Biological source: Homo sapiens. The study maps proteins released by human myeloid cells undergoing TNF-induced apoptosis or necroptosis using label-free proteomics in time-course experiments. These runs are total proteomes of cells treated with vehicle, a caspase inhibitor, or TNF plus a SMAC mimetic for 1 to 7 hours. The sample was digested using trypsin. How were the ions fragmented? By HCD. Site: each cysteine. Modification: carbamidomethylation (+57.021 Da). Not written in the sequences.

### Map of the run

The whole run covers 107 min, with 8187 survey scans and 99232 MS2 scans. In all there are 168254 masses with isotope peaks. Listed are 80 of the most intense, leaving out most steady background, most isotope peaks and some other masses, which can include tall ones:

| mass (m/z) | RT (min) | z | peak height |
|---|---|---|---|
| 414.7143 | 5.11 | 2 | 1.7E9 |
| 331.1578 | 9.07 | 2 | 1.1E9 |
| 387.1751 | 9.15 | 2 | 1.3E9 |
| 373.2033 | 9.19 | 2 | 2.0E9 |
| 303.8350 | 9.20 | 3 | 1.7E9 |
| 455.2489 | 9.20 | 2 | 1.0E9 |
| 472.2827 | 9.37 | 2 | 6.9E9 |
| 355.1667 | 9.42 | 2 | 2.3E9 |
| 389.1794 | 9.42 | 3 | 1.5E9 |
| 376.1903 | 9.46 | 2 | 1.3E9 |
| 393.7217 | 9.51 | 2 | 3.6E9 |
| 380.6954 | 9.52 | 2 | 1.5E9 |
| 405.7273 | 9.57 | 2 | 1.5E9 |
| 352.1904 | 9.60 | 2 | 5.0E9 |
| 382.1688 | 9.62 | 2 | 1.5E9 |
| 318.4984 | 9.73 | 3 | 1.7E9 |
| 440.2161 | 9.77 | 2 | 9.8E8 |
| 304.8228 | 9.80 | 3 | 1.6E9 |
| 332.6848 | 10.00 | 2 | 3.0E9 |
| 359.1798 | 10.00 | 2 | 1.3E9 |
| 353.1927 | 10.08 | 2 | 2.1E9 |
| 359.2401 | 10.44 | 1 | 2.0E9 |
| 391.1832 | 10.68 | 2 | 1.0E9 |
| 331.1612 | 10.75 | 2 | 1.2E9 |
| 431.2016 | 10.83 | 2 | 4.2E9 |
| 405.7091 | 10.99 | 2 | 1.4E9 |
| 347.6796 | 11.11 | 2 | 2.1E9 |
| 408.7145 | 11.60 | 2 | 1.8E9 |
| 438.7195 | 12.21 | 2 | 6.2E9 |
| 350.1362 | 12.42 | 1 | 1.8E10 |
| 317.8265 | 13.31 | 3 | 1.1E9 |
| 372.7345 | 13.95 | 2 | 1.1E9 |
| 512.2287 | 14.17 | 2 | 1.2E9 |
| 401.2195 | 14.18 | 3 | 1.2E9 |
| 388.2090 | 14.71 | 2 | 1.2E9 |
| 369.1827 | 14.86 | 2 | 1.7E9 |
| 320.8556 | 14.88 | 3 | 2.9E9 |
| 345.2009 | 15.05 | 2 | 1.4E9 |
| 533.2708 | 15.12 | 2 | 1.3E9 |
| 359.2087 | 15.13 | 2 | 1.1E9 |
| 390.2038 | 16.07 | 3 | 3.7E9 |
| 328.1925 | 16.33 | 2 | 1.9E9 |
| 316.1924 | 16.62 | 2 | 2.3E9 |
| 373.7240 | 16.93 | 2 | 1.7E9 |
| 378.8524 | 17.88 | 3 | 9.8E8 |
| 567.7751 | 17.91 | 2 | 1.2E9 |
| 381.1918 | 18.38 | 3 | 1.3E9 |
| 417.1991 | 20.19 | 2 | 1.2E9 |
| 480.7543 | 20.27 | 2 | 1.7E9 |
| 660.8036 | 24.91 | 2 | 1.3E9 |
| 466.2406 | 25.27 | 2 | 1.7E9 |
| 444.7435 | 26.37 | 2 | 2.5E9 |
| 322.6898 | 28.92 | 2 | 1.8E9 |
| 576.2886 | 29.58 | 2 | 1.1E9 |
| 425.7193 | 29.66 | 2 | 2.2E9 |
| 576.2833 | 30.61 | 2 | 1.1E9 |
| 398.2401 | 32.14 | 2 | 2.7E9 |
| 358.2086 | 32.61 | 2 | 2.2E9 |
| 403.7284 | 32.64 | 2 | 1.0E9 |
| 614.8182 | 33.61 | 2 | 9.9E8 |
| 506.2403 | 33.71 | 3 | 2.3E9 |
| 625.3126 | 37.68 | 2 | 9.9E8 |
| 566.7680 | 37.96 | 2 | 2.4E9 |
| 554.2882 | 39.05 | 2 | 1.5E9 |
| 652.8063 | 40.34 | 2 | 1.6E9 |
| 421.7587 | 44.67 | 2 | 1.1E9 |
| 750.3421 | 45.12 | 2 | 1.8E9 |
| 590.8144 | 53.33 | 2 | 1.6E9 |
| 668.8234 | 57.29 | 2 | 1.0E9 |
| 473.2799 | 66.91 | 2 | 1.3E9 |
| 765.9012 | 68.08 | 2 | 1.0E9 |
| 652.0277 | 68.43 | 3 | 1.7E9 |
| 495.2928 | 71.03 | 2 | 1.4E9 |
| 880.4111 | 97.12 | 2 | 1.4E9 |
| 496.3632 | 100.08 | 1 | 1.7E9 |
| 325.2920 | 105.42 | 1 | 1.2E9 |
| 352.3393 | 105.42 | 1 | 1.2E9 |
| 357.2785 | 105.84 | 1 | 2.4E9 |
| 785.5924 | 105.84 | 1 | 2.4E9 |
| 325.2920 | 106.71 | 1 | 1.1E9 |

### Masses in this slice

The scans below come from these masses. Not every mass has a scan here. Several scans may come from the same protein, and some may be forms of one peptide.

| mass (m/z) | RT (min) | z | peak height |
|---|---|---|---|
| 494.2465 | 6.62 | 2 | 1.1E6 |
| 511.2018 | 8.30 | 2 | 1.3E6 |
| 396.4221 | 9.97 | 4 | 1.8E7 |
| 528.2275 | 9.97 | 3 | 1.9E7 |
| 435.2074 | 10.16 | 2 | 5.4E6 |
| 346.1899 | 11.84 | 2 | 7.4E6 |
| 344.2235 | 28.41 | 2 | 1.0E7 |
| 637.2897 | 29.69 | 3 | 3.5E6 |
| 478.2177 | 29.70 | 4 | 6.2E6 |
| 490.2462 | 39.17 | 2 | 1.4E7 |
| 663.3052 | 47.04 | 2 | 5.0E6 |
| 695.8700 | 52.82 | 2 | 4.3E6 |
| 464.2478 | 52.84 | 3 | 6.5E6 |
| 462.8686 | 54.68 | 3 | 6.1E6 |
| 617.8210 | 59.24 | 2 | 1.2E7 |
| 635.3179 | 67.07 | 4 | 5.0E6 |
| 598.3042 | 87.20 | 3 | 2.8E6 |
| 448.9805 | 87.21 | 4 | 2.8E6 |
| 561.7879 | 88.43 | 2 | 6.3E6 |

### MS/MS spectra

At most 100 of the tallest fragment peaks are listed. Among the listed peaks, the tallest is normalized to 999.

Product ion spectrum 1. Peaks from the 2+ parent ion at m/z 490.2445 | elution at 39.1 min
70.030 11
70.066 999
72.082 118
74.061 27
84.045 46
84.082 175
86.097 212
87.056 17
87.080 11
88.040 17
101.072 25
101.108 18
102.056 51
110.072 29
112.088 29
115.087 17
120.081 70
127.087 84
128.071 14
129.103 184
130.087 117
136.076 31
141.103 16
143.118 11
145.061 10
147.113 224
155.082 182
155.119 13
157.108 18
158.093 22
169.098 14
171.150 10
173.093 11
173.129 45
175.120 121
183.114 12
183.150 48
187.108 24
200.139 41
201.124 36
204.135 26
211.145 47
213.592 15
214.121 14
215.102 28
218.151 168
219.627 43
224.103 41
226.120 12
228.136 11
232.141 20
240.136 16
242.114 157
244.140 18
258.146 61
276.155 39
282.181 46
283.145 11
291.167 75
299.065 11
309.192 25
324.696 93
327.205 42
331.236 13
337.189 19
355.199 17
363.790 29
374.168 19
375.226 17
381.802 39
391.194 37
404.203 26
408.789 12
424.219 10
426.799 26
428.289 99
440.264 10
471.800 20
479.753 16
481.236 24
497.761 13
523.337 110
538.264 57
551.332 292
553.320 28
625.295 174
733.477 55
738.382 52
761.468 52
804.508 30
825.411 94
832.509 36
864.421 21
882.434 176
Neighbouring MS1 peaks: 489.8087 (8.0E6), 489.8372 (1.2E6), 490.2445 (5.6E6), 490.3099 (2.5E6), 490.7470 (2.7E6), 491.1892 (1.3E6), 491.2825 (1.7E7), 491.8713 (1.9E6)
Explained peaks: 70.07 imm. P, 86.10 imm. L/I, 155.08 b2, 882.43 y8, 625.30 y5, 242.11 b3, 175.12 y1, 825.41 y7, 127.09 a2, 120.08 imm. F, 258.15 internal-GSL, 538.26 y4, 738.38 y6, 102.06 imm. E, 84.05 imm. E-H2O, 173.13 internal-SL-CO, 327.21 a4, 224.10 b3-H2O, 391.19 y3, 201.12 internal-SL, 112.09 imm. R-NH3, 404.20 y7-H2O(2+), 158.09 y1-NH3, 864.42 y8-H2O, 337.19 b4-H2O, 374.17 y3-NH3, 157.11 y1-H2O, 355.20 b4, 240.14 internal-GSL-H2O, 214.12 a3, 183.11 internal-SL-H2O, 424.22 b5-H2O, 145.06 internal-GS
Best match: PGSLSFSER
Posterior probability: 0.99

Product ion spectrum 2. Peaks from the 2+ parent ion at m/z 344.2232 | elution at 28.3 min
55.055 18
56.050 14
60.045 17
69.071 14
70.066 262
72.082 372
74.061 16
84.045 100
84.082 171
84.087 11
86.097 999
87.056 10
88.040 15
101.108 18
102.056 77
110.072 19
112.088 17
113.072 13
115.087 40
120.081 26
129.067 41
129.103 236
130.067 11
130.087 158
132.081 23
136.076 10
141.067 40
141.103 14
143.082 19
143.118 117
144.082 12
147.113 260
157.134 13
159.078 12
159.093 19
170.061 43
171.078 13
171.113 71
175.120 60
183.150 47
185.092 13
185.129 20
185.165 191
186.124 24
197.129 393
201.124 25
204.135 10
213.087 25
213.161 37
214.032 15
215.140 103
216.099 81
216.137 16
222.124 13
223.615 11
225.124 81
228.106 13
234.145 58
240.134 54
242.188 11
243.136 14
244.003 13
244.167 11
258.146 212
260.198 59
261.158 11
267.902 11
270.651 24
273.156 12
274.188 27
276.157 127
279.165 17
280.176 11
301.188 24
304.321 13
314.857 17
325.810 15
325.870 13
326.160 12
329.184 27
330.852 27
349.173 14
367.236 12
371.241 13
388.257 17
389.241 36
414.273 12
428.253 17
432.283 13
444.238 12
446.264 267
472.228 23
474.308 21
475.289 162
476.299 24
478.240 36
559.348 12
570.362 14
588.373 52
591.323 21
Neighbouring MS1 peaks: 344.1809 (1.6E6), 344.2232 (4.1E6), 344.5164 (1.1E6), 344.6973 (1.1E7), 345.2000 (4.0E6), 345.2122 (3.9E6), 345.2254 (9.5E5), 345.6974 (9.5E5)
Explained peaks: 86.10 imm. L/I, 72.08 imm. V, 147.11 y1, 129.10 y1-H2O, 258.15 internal-LSG, 185.17 a2, 84.08 imm. K-NH3, 475.29 y5, 130.09 y1-NH3, 216.10 internal-SGA, 260.20 y2, 240.13 internal-LSG-H2O, 588.37 y6, 213.16 b2, 329.18 internal-LSGA, 101.11 imm. K, 60.05 imm. S, 428.25 b5, 388.26 y4, 570.36 y6-H2O, 242.19 y2-H2O
Best match: VLSGALK
Posterior probability: 0.95

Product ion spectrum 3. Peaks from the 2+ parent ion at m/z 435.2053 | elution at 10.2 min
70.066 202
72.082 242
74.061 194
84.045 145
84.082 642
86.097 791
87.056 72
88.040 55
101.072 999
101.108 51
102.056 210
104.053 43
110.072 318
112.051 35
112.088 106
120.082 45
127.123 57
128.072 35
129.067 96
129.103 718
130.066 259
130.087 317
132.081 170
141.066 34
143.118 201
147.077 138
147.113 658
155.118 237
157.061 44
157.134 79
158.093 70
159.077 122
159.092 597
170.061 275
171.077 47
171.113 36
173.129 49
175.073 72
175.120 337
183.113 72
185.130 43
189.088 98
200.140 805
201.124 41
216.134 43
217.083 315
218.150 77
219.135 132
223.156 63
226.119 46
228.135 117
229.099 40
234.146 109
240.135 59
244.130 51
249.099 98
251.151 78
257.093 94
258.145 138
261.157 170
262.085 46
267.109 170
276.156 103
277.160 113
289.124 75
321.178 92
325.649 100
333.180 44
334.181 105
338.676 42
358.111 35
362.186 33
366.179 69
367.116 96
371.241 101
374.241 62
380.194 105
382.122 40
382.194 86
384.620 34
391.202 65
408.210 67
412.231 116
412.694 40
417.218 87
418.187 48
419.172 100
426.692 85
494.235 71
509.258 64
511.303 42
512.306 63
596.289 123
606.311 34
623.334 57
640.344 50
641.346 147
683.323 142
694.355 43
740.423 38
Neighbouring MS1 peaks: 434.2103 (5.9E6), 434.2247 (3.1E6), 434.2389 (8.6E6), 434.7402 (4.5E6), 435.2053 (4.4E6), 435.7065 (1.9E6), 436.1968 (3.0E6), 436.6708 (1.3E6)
Explained peaks: 129.10 y1-H2O, 147.11 y1, 84.08 imm. K-NH3, 159.09 imm. W, 130.09 y1-NH3, 74.06 imm. T, 683.32 y7, 596.29 y6, 234.15 y2, 321.18 y3, 426.69 parent-NH3(2+), 408.21 y4, 509.26 y5, 101.11 imm. K, 216.13 y2-H2O
Best match: WSSTSSSK
Posterior probability: 0.98

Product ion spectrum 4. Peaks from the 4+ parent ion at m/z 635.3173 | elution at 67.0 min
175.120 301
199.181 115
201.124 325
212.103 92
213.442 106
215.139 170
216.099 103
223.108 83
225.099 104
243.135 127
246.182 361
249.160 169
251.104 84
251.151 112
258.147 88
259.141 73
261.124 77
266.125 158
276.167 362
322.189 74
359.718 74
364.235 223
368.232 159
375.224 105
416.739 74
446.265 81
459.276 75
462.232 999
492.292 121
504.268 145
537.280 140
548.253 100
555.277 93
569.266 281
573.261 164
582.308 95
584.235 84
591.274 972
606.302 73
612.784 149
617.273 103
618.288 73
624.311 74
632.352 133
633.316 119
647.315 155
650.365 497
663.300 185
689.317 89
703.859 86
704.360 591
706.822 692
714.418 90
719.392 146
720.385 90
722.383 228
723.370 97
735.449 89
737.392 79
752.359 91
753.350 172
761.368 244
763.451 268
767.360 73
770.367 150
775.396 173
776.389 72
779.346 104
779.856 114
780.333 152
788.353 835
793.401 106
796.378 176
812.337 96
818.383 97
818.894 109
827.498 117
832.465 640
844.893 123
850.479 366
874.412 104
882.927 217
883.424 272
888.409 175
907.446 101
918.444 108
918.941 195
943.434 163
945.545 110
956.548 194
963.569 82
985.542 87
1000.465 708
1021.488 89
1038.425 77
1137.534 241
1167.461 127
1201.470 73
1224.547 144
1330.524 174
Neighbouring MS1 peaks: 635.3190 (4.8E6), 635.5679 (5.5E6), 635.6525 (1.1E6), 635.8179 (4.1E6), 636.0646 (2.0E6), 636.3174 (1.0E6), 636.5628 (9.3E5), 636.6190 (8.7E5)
Explained peaks: 788.35 y13(2+), 1000.47 y8, 706.82 y12(2+), 832.47 b8-H2O, 650.37 b6, 850.48 b8, 246.18 y2, 569.27 y9(2+), 763.45 b7, 1137.53 y9, 364.24 b3, 663.30 y11(2+), 796.38 y6, 888.41 y15(2+), 943.43 y7, 612.78 y10(2+), 504.27 y4, 1224.55 y10, 632.35 b6-H2O, 844.89 y14(2+), 492.29 b4, 633.32 y5, 199.18 a2, 945.55 b9-H2O, 375.22 y3, 779.35 y6-NH3, 735.45 a7, 258.15 internal-GLS, 963.57 b9, 416.74 b8-H2O(2+)
Best match: LLHQTGLSLYSTSHGFYEEEVK
Posterior probability: 0.99
Probable second peptide in the scan: YPALHKPENQDIDWGALEGETR/4 at m/z 635.56, with 175.12 y1, 261.12 b2, 276.17 y2, 462.23 y4, 582.31 b5, 591.27 y5, 704.36 y6, 775.40 y7

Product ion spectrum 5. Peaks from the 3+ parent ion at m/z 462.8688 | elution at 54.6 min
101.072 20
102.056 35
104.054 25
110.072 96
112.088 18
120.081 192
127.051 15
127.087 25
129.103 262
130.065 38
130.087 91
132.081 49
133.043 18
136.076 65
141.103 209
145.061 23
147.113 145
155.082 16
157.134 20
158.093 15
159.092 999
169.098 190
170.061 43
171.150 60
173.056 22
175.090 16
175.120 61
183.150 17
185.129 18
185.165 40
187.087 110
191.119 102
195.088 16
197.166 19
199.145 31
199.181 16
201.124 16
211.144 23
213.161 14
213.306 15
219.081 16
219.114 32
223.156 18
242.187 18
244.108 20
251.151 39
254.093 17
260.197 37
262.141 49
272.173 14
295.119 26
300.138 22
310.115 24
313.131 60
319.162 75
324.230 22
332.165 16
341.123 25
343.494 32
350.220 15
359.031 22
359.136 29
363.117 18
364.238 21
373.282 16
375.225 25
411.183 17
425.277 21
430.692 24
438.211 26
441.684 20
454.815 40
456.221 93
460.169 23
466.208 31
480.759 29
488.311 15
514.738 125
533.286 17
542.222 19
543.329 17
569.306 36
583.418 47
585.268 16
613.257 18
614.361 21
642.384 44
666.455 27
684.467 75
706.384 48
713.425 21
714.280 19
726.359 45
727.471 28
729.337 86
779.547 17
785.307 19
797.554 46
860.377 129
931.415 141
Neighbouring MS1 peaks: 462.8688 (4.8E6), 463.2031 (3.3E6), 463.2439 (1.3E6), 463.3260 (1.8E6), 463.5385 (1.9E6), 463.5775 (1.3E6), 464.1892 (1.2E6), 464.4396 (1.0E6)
Explained peaks: 159.09 imm. W, 129.10 y1-H2O, 141.10 internal-PA-CO, 169.10 internal-PA, 147.11 y1, 931.42 y8, 860.38 y7, 514.74 y9(2+), 110.07 imm. H, 456.22 y4, 130.09 y1-NH3, 729.34 y6, 319.16 y3, 262.14 y2, 251.15 internal-IH, 569.31 y5, 343.49 y9(3+), 466.21 y8(2+), 359.14 b3, 438.21 y4-H2O, 104.05 imm. M, 341.12 b3-H2O, 310.12 internal-HGD, 430.69 y7(2+), 145.06 a2, 460.17 internal-PAMC, 173.06 b2, 300.14 internal-PAM, 244.11 internal-GW, 542.22 internal-MCIH, 133.04 imm. C(cam), 363.12 internal-AMC, 223.16 internal-IH-CO, 411.18 internal-CIH, 195.09 internal-HG
Best match: DGWPAMCIHGDK
Posterior probability: 0.99

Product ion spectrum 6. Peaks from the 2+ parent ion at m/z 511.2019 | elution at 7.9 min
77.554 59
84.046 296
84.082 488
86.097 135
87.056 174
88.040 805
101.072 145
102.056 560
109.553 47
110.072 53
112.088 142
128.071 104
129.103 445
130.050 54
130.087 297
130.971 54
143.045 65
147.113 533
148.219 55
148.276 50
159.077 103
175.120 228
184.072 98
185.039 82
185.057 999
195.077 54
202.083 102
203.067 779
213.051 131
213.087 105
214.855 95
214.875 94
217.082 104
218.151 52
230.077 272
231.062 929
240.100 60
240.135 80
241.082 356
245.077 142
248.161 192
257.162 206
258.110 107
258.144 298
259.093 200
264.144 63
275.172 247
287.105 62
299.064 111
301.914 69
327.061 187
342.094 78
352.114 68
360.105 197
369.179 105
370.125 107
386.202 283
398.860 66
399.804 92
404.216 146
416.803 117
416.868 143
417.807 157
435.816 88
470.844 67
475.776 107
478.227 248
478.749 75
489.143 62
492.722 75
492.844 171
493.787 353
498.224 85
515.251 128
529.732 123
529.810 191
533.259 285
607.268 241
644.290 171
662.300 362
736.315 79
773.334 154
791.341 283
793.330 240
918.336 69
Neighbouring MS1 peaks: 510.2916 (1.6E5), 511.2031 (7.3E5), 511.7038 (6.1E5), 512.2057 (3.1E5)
Explained peaks: 231.06 b2, 88.04 a1, 203.07 a2, 102.06 imm. E, 147.11 y1, 84.08 imm. K-NH3, 129.10 y1-H2O, 662.30 y5, 258.14 y2-NH3, 130.09 y1-NH3, 84.05 imm. E-H2O, 533.26 y4, 791.34 y6, 386.20 y3-H2O, 275.17 y2, 257.16 y2-H2O, 360.11 b3, 644.29 y5-H2O, 773.33 y6-H2O, 404.22 y3, 101.07 imm. Q, 213.05 b2-H2O, 515.25 y4-H2O, 342.09 b3-H2O, 489.14 b4
Best match: DDEEEEQK
Posterior probability: 0.99

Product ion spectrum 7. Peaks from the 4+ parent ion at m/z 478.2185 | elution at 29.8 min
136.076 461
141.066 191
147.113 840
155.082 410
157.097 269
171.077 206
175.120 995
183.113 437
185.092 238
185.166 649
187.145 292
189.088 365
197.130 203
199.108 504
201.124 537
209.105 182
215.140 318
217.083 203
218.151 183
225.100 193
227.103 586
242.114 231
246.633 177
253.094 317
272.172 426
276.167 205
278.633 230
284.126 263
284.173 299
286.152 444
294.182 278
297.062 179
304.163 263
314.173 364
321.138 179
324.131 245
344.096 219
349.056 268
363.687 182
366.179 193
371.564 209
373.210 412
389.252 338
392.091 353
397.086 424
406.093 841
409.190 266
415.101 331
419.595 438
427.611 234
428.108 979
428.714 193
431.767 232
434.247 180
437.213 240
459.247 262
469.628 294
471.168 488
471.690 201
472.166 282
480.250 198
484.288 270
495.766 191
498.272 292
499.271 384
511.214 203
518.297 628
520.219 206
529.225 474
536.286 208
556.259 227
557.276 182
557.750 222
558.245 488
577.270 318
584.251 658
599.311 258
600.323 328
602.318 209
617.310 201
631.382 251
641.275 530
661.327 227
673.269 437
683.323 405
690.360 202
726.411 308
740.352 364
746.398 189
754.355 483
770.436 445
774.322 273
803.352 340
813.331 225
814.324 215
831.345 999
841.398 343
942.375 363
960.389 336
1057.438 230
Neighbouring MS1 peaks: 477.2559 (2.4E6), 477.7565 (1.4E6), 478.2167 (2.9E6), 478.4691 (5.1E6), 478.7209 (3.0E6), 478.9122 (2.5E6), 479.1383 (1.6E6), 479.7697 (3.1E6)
Explained peaks: 831.35 y7, 147.11 y1, 185.17 a2, 558.25 y4, 471.17 internal-DHAM(+15.99), 529.23 y9(2+), 673.27 y5, 683.32 b6, 942.38 y8-H2O, 960.39 y8, 284.17 y2, 774.32 y6, 284.13 internal-GPE, 324.13 internal-DHA, 437.21 internal-LDHA, 1057.44 y9, 813.33 y7-H2O, 814.32 y7-NH3, 536.29 b5, 520.22 y9-H2O(2+), 471.69 y8-H2O(2+), 225.10 y5(3+), 366.18 internal-LDH
Best match: VLDHAM(+15.99)IGPEGTDNCHK
Posterior probability: 0.99

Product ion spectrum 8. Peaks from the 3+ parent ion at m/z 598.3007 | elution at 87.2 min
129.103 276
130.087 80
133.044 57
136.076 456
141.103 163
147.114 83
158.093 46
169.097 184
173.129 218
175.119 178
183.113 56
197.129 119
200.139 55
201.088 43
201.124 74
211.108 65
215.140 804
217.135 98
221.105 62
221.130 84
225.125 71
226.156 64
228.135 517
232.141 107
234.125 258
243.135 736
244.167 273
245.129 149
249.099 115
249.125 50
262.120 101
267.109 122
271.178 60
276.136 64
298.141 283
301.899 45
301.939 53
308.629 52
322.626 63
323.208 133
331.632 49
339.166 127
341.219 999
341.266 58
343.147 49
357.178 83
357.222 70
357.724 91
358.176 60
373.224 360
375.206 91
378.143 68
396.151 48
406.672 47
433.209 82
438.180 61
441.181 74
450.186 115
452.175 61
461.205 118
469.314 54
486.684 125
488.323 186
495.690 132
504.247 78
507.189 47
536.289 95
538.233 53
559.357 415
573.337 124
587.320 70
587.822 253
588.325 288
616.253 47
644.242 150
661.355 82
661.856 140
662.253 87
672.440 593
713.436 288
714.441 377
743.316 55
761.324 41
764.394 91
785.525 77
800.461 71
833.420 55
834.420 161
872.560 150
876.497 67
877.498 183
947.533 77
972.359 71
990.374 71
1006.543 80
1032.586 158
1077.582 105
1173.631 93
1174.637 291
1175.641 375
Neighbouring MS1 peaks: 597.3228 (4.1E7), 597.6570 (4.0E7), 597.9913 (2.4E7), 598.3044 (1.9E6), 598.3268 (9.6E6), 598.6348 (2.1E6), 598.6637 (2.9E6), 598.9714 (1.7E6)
Explained peaks: 672.44 y6, 559.36 y5, 488.32 y4, 175.12 y1, 1032.59 y9, 872.56 y8, 644.24 b5-H2O, 495.69 b8-H2O(2+), 267.11 b2, 249.10 b2-H2O, 662.25 b5, 785.53 y7, 990.37 b8-H2O, 378.14 b3-H2O, 322.63 b5-H2O(2+), 452.18 b7-H2O(2+), 271.18 y2-NH3, 133.04 imm. C(cam), 743.32 b6-H2O, 331.63 b5(2+), 396.15 b3, 507.19 b4-H2O, 158.09 y1-NH3, 761.32 b6
Best match: EHEEHVCSILASLLR
Posterior probability: 0.90
Probable second peptide in the scan: IEINFPAEYPFKPPK/3 at m/z 597.32, with 147.11 y1, 243.14 b2, 244.17 y2, 341.22 y3, 469.31 y4, 713.44 y6, 876.50 y7, 1173.63 y10

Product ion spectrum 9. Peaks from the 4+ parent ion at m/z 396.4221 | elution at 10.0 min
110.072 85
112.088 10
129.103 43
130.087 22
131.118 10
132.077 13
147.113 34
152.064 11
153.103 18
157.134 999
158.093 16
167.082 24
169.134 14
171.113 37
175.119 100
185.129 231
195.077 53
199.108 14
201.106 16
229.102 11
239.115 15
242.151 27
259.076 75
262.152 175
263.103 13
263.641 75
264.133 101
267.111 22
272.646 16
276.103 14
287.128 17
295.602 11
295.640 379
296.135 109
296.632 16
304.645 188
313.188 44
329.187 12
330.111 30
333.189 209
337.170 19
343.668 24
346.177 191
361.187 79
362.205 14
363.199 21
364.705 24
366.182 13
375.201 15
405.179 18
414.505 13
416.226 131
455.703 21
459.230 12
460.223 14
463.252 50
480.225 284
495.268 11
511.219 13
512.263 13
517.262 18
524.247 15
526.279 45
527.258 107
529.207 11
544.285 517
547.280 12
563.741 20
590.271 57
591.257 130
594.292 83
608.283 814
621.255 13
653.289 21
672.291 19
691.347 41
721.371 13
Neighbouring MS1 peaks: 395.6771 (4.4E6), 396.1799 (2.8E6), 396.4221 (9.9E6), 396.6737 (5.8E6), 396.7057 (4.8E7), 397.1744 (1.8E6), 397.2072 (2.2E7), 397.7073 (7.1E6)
Explained peaks: 175.12 y1, 110.07 imm. H, 455.70 y7(2+), 563.74 y9(2+), 672.29 y5, 405.18 y6(2+), 158.09 y1-NH3, 375.20 y3, 621.26 y10(2+), 512.26 y4, 414.51 y10(3+), 511.22 y8-H2O(2+), 112.09 imm. R-NH3
Best match: NQVDSETHCHAER
Posterior probability: 0.90

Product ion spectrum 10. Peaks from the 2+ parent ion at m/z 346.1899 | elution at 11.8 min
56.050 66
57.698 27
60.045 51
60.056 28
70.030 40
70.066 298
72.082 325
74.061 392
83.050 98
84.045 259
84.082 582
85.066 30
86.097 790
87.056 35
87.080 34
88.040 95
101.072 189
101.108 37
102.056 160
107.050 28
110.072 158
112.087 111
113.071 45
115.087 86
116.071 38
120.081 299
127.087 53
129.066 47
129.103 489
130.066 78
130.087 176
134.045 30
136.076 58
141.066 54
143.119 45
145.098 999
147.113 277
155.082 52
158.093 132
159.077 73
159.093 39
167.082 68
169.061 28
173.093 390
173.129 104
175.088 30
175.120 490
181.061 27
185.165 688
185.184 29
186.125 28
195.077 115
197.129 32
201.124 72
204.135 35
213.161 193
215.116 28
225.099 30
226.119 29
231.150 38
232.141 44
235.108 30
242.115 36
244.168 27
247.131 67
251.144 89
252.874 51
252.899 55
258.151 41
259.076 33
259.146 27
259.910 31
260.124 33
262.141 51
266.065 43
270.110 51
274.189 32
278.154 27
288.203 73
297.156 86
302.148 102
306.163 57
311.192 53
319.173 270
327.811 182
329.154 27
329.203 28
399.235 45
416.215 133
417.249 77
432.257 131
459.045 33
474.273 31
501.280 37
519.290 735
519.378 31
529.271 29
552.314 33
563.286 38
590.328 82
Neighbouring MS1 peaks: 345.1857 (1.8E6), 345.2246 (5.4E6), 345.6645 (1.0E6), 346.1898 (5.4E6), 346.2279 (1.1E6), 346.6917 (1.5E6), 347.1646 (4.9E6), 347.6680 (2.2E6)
Explained peaks: 145.10 a2, 86.10 imm. L/I, 519.29 y5, 175.12 y1, 74.06 a1, 173.09 b2, 319.17 y3, 158.09 y1-NH3, 432.26 y4, 112.09 imm. R-NH3, 302.15 y3-NH3, 251.14 y5-H2O(2+), 590.33 y6, 155.08 b2-H2O, 60.05 imm. S, 232.14 y2, 501.28 y5-H2O, 242.12 b3-H2O, 260.12 b3, 215.12 y2-NH3
Best match: TASLSGR
Posterior probability: 0.99

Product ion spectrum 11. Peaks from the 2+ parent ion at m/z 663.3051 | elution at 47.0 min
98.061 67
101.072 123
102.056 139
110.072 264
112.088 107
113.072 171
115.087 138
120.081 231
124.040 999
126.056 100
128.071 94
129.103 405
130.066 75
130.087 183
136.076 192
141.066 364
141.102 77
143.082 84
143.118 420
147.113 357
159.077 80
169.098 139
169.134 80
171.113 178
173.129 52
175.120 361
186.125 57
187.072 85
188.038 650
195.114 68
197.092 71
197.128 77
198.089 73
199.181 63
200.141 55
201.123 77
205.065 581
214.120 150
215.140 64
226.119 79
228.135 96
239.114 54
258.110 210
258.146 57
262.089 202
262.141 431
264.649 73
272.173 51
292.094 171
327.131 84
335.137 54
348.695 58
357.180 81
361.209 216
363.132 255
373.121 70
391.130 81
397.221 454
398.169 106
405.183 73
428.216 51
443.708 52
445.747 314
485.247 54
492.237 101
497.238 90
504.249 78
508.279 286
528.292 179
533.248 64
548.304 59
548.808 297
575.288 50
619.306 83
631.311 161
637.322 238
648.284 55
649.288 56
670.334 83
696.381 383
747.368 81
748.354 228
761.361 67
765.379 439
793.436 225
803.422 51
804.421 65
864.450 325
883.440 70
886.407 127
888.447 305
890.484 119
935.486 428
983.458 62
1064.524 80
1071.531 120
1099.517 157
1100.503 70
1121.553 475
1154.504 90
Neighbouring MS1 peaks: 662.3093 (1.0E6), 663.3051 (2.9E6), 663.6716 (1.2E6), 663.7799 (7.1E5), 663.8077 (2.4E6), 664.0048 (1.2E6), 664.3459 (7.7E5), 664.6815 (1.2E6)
Explained peaks: 205.07 b2, 1121.55 y10, 765.38 y6, 262.14 y2, 935.49 y8, 129.10 y1-H2O, 141.07 b2-CH4SO, 147.11 y1, 864.45 y7, 508.28 y4, 363.13 a4, 637.32 y5, 120.08 imm. F, 748.35 y6-NH3, 361.21 y3, 258.11 internal-GEA, 262.09 b3, 130.09 y1-NH3, 631.31 parent-CH4SO(2+), 102.06 imm. E, 101.07 imm. Q, 398.17 b5-CH4SO, 497.24 b6-CH4SO, 327.13 b4-CH4SO, 619.31 y5-H2O, 357.18 internal-VQE, 391.13 b4, 747.37 y6-H2O, 1064.52 y9, 504.25 internal-VQEF, 198.09 b3-CH4SO, 373.12 b4-H2O, 428.22 internal-EAVQ
Best match: GM(+15.99)GEAVQEFVDK
Posterior probability: 0.99
Probable second peptide in the scan: VNPFRPGDSEPPPAPGAQR/3 at m/z 663.67, with 175.12 y1, 214.12 b2, 528.29 y5, 696.38 y7, 793.44 y8, 883.44 b8, 890.48 y9, 1099.52 b10

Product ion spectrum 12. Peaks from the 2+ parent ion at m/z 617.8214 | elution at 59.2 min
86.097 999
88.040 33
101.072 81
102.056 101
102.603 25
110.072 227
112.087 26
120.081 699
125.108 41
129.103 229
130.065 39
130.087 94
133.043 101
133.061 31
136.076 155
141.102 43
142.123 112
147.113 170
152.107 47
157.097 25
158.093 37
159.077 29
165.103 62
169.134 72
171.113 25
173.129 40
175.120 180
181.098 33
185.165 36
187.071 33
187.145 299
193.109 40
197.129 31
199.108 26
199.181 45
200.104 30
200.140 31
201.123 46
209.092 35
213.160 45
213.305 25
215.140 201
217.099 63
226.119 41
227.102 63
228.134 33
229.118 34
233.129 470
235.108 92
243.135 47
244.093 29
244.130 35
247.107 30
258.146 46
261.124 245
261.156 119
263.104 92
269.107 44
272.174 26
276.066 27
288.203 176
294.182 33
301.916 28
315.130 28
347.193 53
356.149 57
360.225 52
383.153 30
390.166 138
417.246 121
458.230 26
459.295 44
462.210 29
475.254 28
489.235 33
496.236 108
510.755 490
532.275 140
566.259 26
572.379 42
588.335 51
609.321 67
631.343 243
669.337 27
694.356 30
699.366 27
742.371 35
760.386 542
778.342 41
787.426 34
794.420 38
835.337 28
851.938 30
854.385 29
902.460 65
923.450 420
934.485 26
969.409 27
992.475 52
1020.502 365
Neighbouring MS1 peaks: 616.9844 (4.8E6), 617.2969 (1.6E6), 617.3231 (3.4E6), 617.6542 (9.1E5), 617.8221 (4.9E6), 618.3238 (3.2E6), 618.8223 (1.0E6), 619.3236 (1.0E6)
Explained peaks: 86.10 imm. L/I, 760.39 y6, 510.76 y8(2+), 233.13 internal-PY-CO, 923.45 y7, 1020.50 y8, 187.15 a2, 261.12 internal-PY, 631.34 y5, 215.14 b2, 175.12 y1, 288.20 y2, 136.08 imm. Y, 532.28 y4, 390.17 internal-PYE, 417.25 y3, 102.06 imm. E, 243.14 internal-EL, 201.12 internal-EV-CO, 158.09 y1-NH3, 742.37 y6-H2O, 229.12 internal-EV, 294.18 b3-H2O, 181.10 internal-TP-H2O, 489.24 internal-PYEV, 88.04 imm. D, 197.13 b2-H2O, 475.25 b4, 112.09 imm. R-NH3, 199.11 internal-TP, 171.11 internal-TP-CO
Best match: LTPYEVDELR
Posterior probability: 0.99

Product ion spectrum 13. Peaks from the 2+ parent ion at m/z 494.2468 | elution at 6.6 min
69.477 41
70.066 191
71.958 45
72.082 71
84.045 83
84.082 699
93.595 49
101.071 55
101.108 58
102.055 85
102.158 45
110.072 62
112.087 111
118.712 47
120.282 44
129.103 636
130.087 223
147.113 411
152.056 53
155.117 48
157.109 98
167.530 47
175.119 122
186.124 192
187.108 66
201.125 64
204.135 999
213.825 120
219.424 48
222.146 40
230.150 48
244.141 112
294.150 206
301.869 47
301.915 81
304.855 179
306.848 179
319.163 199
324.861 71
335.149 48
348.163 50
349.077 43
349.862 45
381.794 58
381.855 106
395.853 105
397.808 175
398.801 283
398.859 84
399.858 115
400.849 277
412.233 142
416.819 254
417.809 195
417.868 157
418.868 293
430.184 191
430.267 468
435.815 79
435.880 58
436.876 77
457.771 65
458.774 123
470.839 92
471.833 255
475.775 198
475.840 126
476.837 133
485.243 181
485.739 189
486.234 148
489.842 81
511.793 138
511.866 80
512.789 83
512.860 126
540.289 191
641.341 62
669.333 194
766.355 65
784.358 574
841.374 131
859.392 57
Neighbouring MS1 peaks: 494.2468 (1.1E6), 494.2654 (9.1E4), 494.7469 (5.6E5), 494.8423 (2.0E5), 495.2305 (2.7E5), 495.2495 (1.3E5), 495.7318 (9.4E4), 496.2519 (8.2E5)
Explained peaks: 204.14 y2, 84.08 imm. K-NH3, 129.10 y1-H2O, 784.36 b7, 147.11 y1, 130.09 y1-NH3, 319.16 y3, 669.33 b6, 186.12 y2-H2O, 70.07 imm. P, 540.29 b5, 485.74 parent-NH3(2+), 485.24 parent-H2O(2+), 412.23 b4, 841.37 b8, 244.14 b2, 112.09 imm. R-NH3, 102.06 imm. E, 84.05 imm. E-H2O, 187.11 y2-NH3, 766.36 b7-H2O, 641.34 a6, 101.11 imm. K, 101.07 imm. Q
Best match: RSPAQEDGK
Posterior probability: 0.99

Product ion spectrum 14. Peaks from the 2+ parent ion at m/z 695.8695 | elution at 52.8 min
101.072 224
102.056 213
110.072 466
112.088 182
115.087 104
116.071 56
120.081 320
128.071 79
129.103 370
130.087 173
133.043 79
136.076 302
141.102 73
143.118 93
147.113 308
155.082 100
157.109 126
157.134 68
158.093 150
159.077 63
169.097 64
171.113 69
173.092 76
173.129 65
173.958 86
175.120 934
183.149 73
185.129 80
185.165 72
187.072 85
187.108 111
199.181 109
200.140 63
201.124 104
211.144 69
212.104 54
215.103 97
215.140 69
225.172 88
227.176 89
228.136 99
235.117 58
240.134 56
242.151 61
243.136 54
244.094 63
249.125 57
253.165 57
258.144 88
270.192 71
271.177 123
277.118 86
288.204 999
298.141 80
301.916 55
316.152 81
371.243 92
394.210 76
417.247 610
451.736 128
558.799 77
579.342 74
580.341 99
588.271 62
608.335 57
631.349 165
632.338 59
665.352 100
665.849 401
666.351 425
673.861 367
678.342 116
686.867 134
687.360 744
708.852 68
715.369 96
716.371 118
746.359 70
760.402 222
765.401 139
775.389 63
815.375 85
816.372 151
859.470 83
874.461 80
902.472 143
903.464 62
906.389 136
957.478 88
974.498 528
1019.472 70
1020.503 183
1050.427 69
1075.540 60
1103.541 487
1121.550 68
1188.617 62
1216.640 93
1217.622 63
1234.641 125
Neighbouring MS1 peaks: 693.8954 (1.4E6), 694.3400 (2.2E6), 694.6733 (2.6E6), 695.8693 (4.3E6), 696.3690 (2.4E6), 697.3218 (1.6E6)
Relative to scan 12, the neutral mass is about 156.10 Da heavier. The peaks in common include that scan's y1, y2, y3 and y8. Shifted by that mass: that scan's b2 to 371.24 (b3 here).
Explained peaks: 288.20 y2, 175.12 y1, 687.36 parent-NH3(2+), 417.25 y3, 974.50 b8, 1103.54 b9, 136.08 imm. Y, 760.40 b6, 102.06 imm. E, 1020.50 y8, 112.09 imm. R-NH3, 158.09 y1-NH3, 686.87 parent-H2O(2+), 157.11 y1-H2O, 1234.64 y10, 271.18 y2-NH3, 187.11 internal-VD-CO, 215.10 internal-VD, 371.24 b3, 957.48 b8-NH3, 859.47 b7, 270.19 b2, 215.14 internal-LT, 1121.55 y9, 1075.54 a9, 253.17 b2-NH3, 243.14 internal-EL
Best match: RLTPYEVDELR
Posterior probability: 0.99

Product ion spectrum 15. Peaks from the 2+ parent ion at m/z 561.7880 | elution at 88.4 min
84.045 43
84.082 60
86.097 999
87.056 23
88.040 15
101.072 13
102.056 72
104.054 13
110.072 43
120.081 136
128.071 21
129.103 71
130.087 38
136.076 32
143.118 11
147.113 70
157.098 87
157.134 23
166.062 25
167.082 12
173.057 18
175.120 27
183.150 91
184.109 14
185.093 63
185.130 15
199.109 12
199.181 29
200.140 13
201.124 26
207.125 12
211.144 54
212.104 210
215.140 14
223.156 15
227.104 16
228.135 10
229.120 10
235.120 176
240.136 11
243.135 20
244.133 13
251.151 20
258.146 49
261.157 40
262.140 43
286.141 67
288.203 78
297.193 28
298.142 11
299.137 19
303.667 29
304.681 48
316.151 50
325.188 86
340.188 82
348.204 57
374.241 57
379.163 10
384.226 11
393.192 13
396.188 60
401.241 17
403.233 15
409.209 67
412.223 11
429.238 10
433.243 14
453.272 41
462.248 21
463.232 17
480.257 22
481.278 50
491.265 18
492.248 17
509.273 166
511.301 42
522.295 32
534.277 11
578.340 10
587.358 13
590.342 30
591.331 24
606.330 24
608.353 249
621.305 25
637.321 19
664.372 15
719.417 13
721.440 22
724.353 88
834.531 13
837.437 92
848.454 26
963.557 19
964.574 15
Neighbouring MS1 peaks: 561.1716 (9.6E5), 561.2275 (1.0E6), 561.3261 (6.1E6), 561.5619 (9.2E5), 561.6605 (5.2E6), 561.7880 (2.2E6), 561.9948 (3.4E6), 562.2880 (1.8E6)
Explained peaks: 86.10 imm. L/I, 120.08 imm. F, 837.44 y7, 724.35 y6, 129.10 y1-H2O, 147.11 y1, 286.14 b3, 409.21 y3, 84.08 imm. K-NH3, 316.15 internal-ISD, 258.15 a3, 262.14 y2, 130.09 y1-NH3, 522.30 y4, 637.32 y5, 173.06 b2, 88.04 a1, 244.13 y2-H2O, 298.14 internal-ISD-H2O, 429.24 internal-IISD
Best match: DGIISDIFDK
Posterior probability: 0.99

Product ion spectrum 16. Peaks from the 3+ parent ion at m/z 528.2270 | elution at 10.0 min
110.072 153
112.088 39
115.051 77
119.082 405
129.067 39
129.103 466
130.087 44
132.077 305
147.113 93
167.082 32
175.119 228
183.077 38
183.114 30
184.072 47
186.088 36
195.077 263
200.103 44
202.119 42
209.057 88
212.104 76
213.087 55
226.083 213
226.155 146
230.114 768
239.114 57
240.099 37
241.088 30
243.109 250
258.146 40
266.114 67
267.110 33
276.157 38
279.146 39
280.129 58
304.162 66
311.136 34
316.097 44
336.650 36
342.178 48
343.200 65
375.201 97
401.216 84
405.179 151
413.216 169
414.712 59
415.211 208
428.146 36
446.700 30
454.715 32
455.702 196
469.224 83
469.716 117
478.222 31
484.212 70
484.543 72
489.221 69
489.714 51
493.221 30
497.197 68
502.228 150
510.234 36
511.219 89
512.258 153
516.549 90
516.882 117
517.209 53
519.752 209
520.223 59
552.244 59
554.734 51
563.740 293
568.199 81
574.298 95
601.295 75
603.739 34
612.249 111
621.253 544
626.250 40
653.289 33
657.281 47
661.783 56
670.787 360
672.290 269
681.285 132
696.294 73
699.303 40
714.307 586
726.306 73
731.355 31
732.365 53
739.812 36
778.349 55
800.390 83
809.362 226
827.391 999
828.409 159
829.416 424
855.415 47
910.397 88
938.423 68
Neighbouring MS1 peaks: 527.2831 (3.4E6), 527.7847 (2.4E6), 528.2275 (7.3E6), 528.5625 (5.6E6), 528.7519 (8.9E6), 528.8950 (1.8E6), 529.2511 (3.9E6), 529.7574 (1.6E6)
Same neutral mass as scan 9, at another charge and at about the same time. The peaks in common include that scan's y1, y3, y4, y5, y6(2+), y7(2+), y9(2+) and y10(2+).
Explained peaks: 621.25 y10(2+), 670.79 y11(2+), 563.74 y9(2+), 672.29 y5, 243.11 b2, 175.12 y1, 226.08 b2-NH3, 455.70 y7(2+), 110.07 imm. H, 512.26 y4, 405.18 y6(2+), 612.25 y10-H2O(2+), 375.20 y3, 511.22 y8-H2O(2+), 910.40 y7, 726.31 y12-NH3(2+), 304.16 y2, 520.22 y8(2+), 661.78 y11-H2O(2+), 554.73 y9-H2O(2+), 342.18 b3, 112.09 imm. R-NH3, 336.65 y5(2+), 446.70 y7-H2O(2+)
Best match: NQVDSETHCHAER
Posterior probability: 0.99
Probable second peptide in the scan: TQLGEDHEK/2 at m/z 528.75, with 147.11 y1, 230.11 b2, 276.16 y2, 343.20 b3, 413.22 y3, 657.28 y5, 714.31 y6, 827.39 y7

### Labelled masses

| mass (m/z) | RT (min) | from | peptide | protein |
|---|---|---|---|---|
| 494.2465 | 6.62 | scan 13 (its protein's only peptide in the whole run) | RSPAQEDGK | HCST (rests on one peptide) |
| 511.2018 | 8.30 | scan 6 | DDEEEEQK | CTNNBL1 |
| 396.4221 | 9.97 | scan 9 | NQVDSETHCHAER | APOBEC3C |
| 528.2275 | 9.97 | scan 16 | NQVDSETHCHAER | APOBEC3C |
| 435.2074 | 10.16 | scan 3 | WSSTSSSK | MRE11 |
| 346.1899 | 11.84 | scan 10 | TASLSGR | ECHDC1 |
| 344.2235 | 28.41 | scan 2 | VLSGALK | ECHDC1 |
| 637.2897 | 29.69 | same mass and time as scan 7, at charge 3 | VLDHAM(+15.99)IGPEGTDNCHK | CTNNBL1 |
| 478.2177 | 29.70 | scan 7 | VLDHAM(+15.99)IGPEGTDNCHK | CTNNBL1 |
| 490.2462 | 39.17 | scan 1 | PGSLSFSER | RUNX1 |
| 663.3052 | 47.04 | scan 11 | GM(+15.99)GEAVQEFVDK | MRE11 |
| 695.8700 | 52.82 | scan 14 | RLTPYEVDELR | DDX17 |
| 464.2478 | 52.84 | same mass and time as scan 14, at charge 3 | RLTPYEVDELR | DDX17 |
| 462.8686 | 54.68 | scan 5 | DGWPAMCIHGDK | DDX17 |
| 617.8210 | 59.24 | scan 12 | LTPYEVDELR | DDX17 |
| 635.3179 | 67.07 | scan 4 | LLHQTGLSLYSTSHGFYEEEVK | ECHDC1 |
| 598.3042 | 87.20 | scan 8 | EHEEHVCSILASLLR | CTNNBL1 |
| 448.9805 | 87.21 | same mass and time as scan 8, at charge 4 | EHEEHVCSILASLLR | CTNNBL1 |
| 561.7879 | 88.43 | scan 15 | DGIISDIFDK | EIF2AK2 |

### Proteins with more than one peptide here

- Scans 2, 4 and 10: 3 peptides of Ethylmalonyl-CoA decarboxylase (ECHDC1, Q9NTX5). These scans cover residues 14-20, 23-44 and 211-217 of its 307 residues.
- Scans 3 and 11: 2 peptides of Double-strand break repair protein MRE11 (MRE11, P49959). These scans cover residues 453-464 and 666-673 of its 708 residues.
- Scans 5, 12 and 14: 3 peptides of Probable ATP-dependent RNA helicase DDX17 (DDX17, Q92841). These scans cover residues 143-153 and 441-452 of its 729 residues.
- Scans 6, 7 and 8: 3 peptides of Beta-catenin-like protein 1 (CTNNBL1, Q8WYA6). These scans cover residues 20-27, 356-372 and 402-416 of its 563 residues.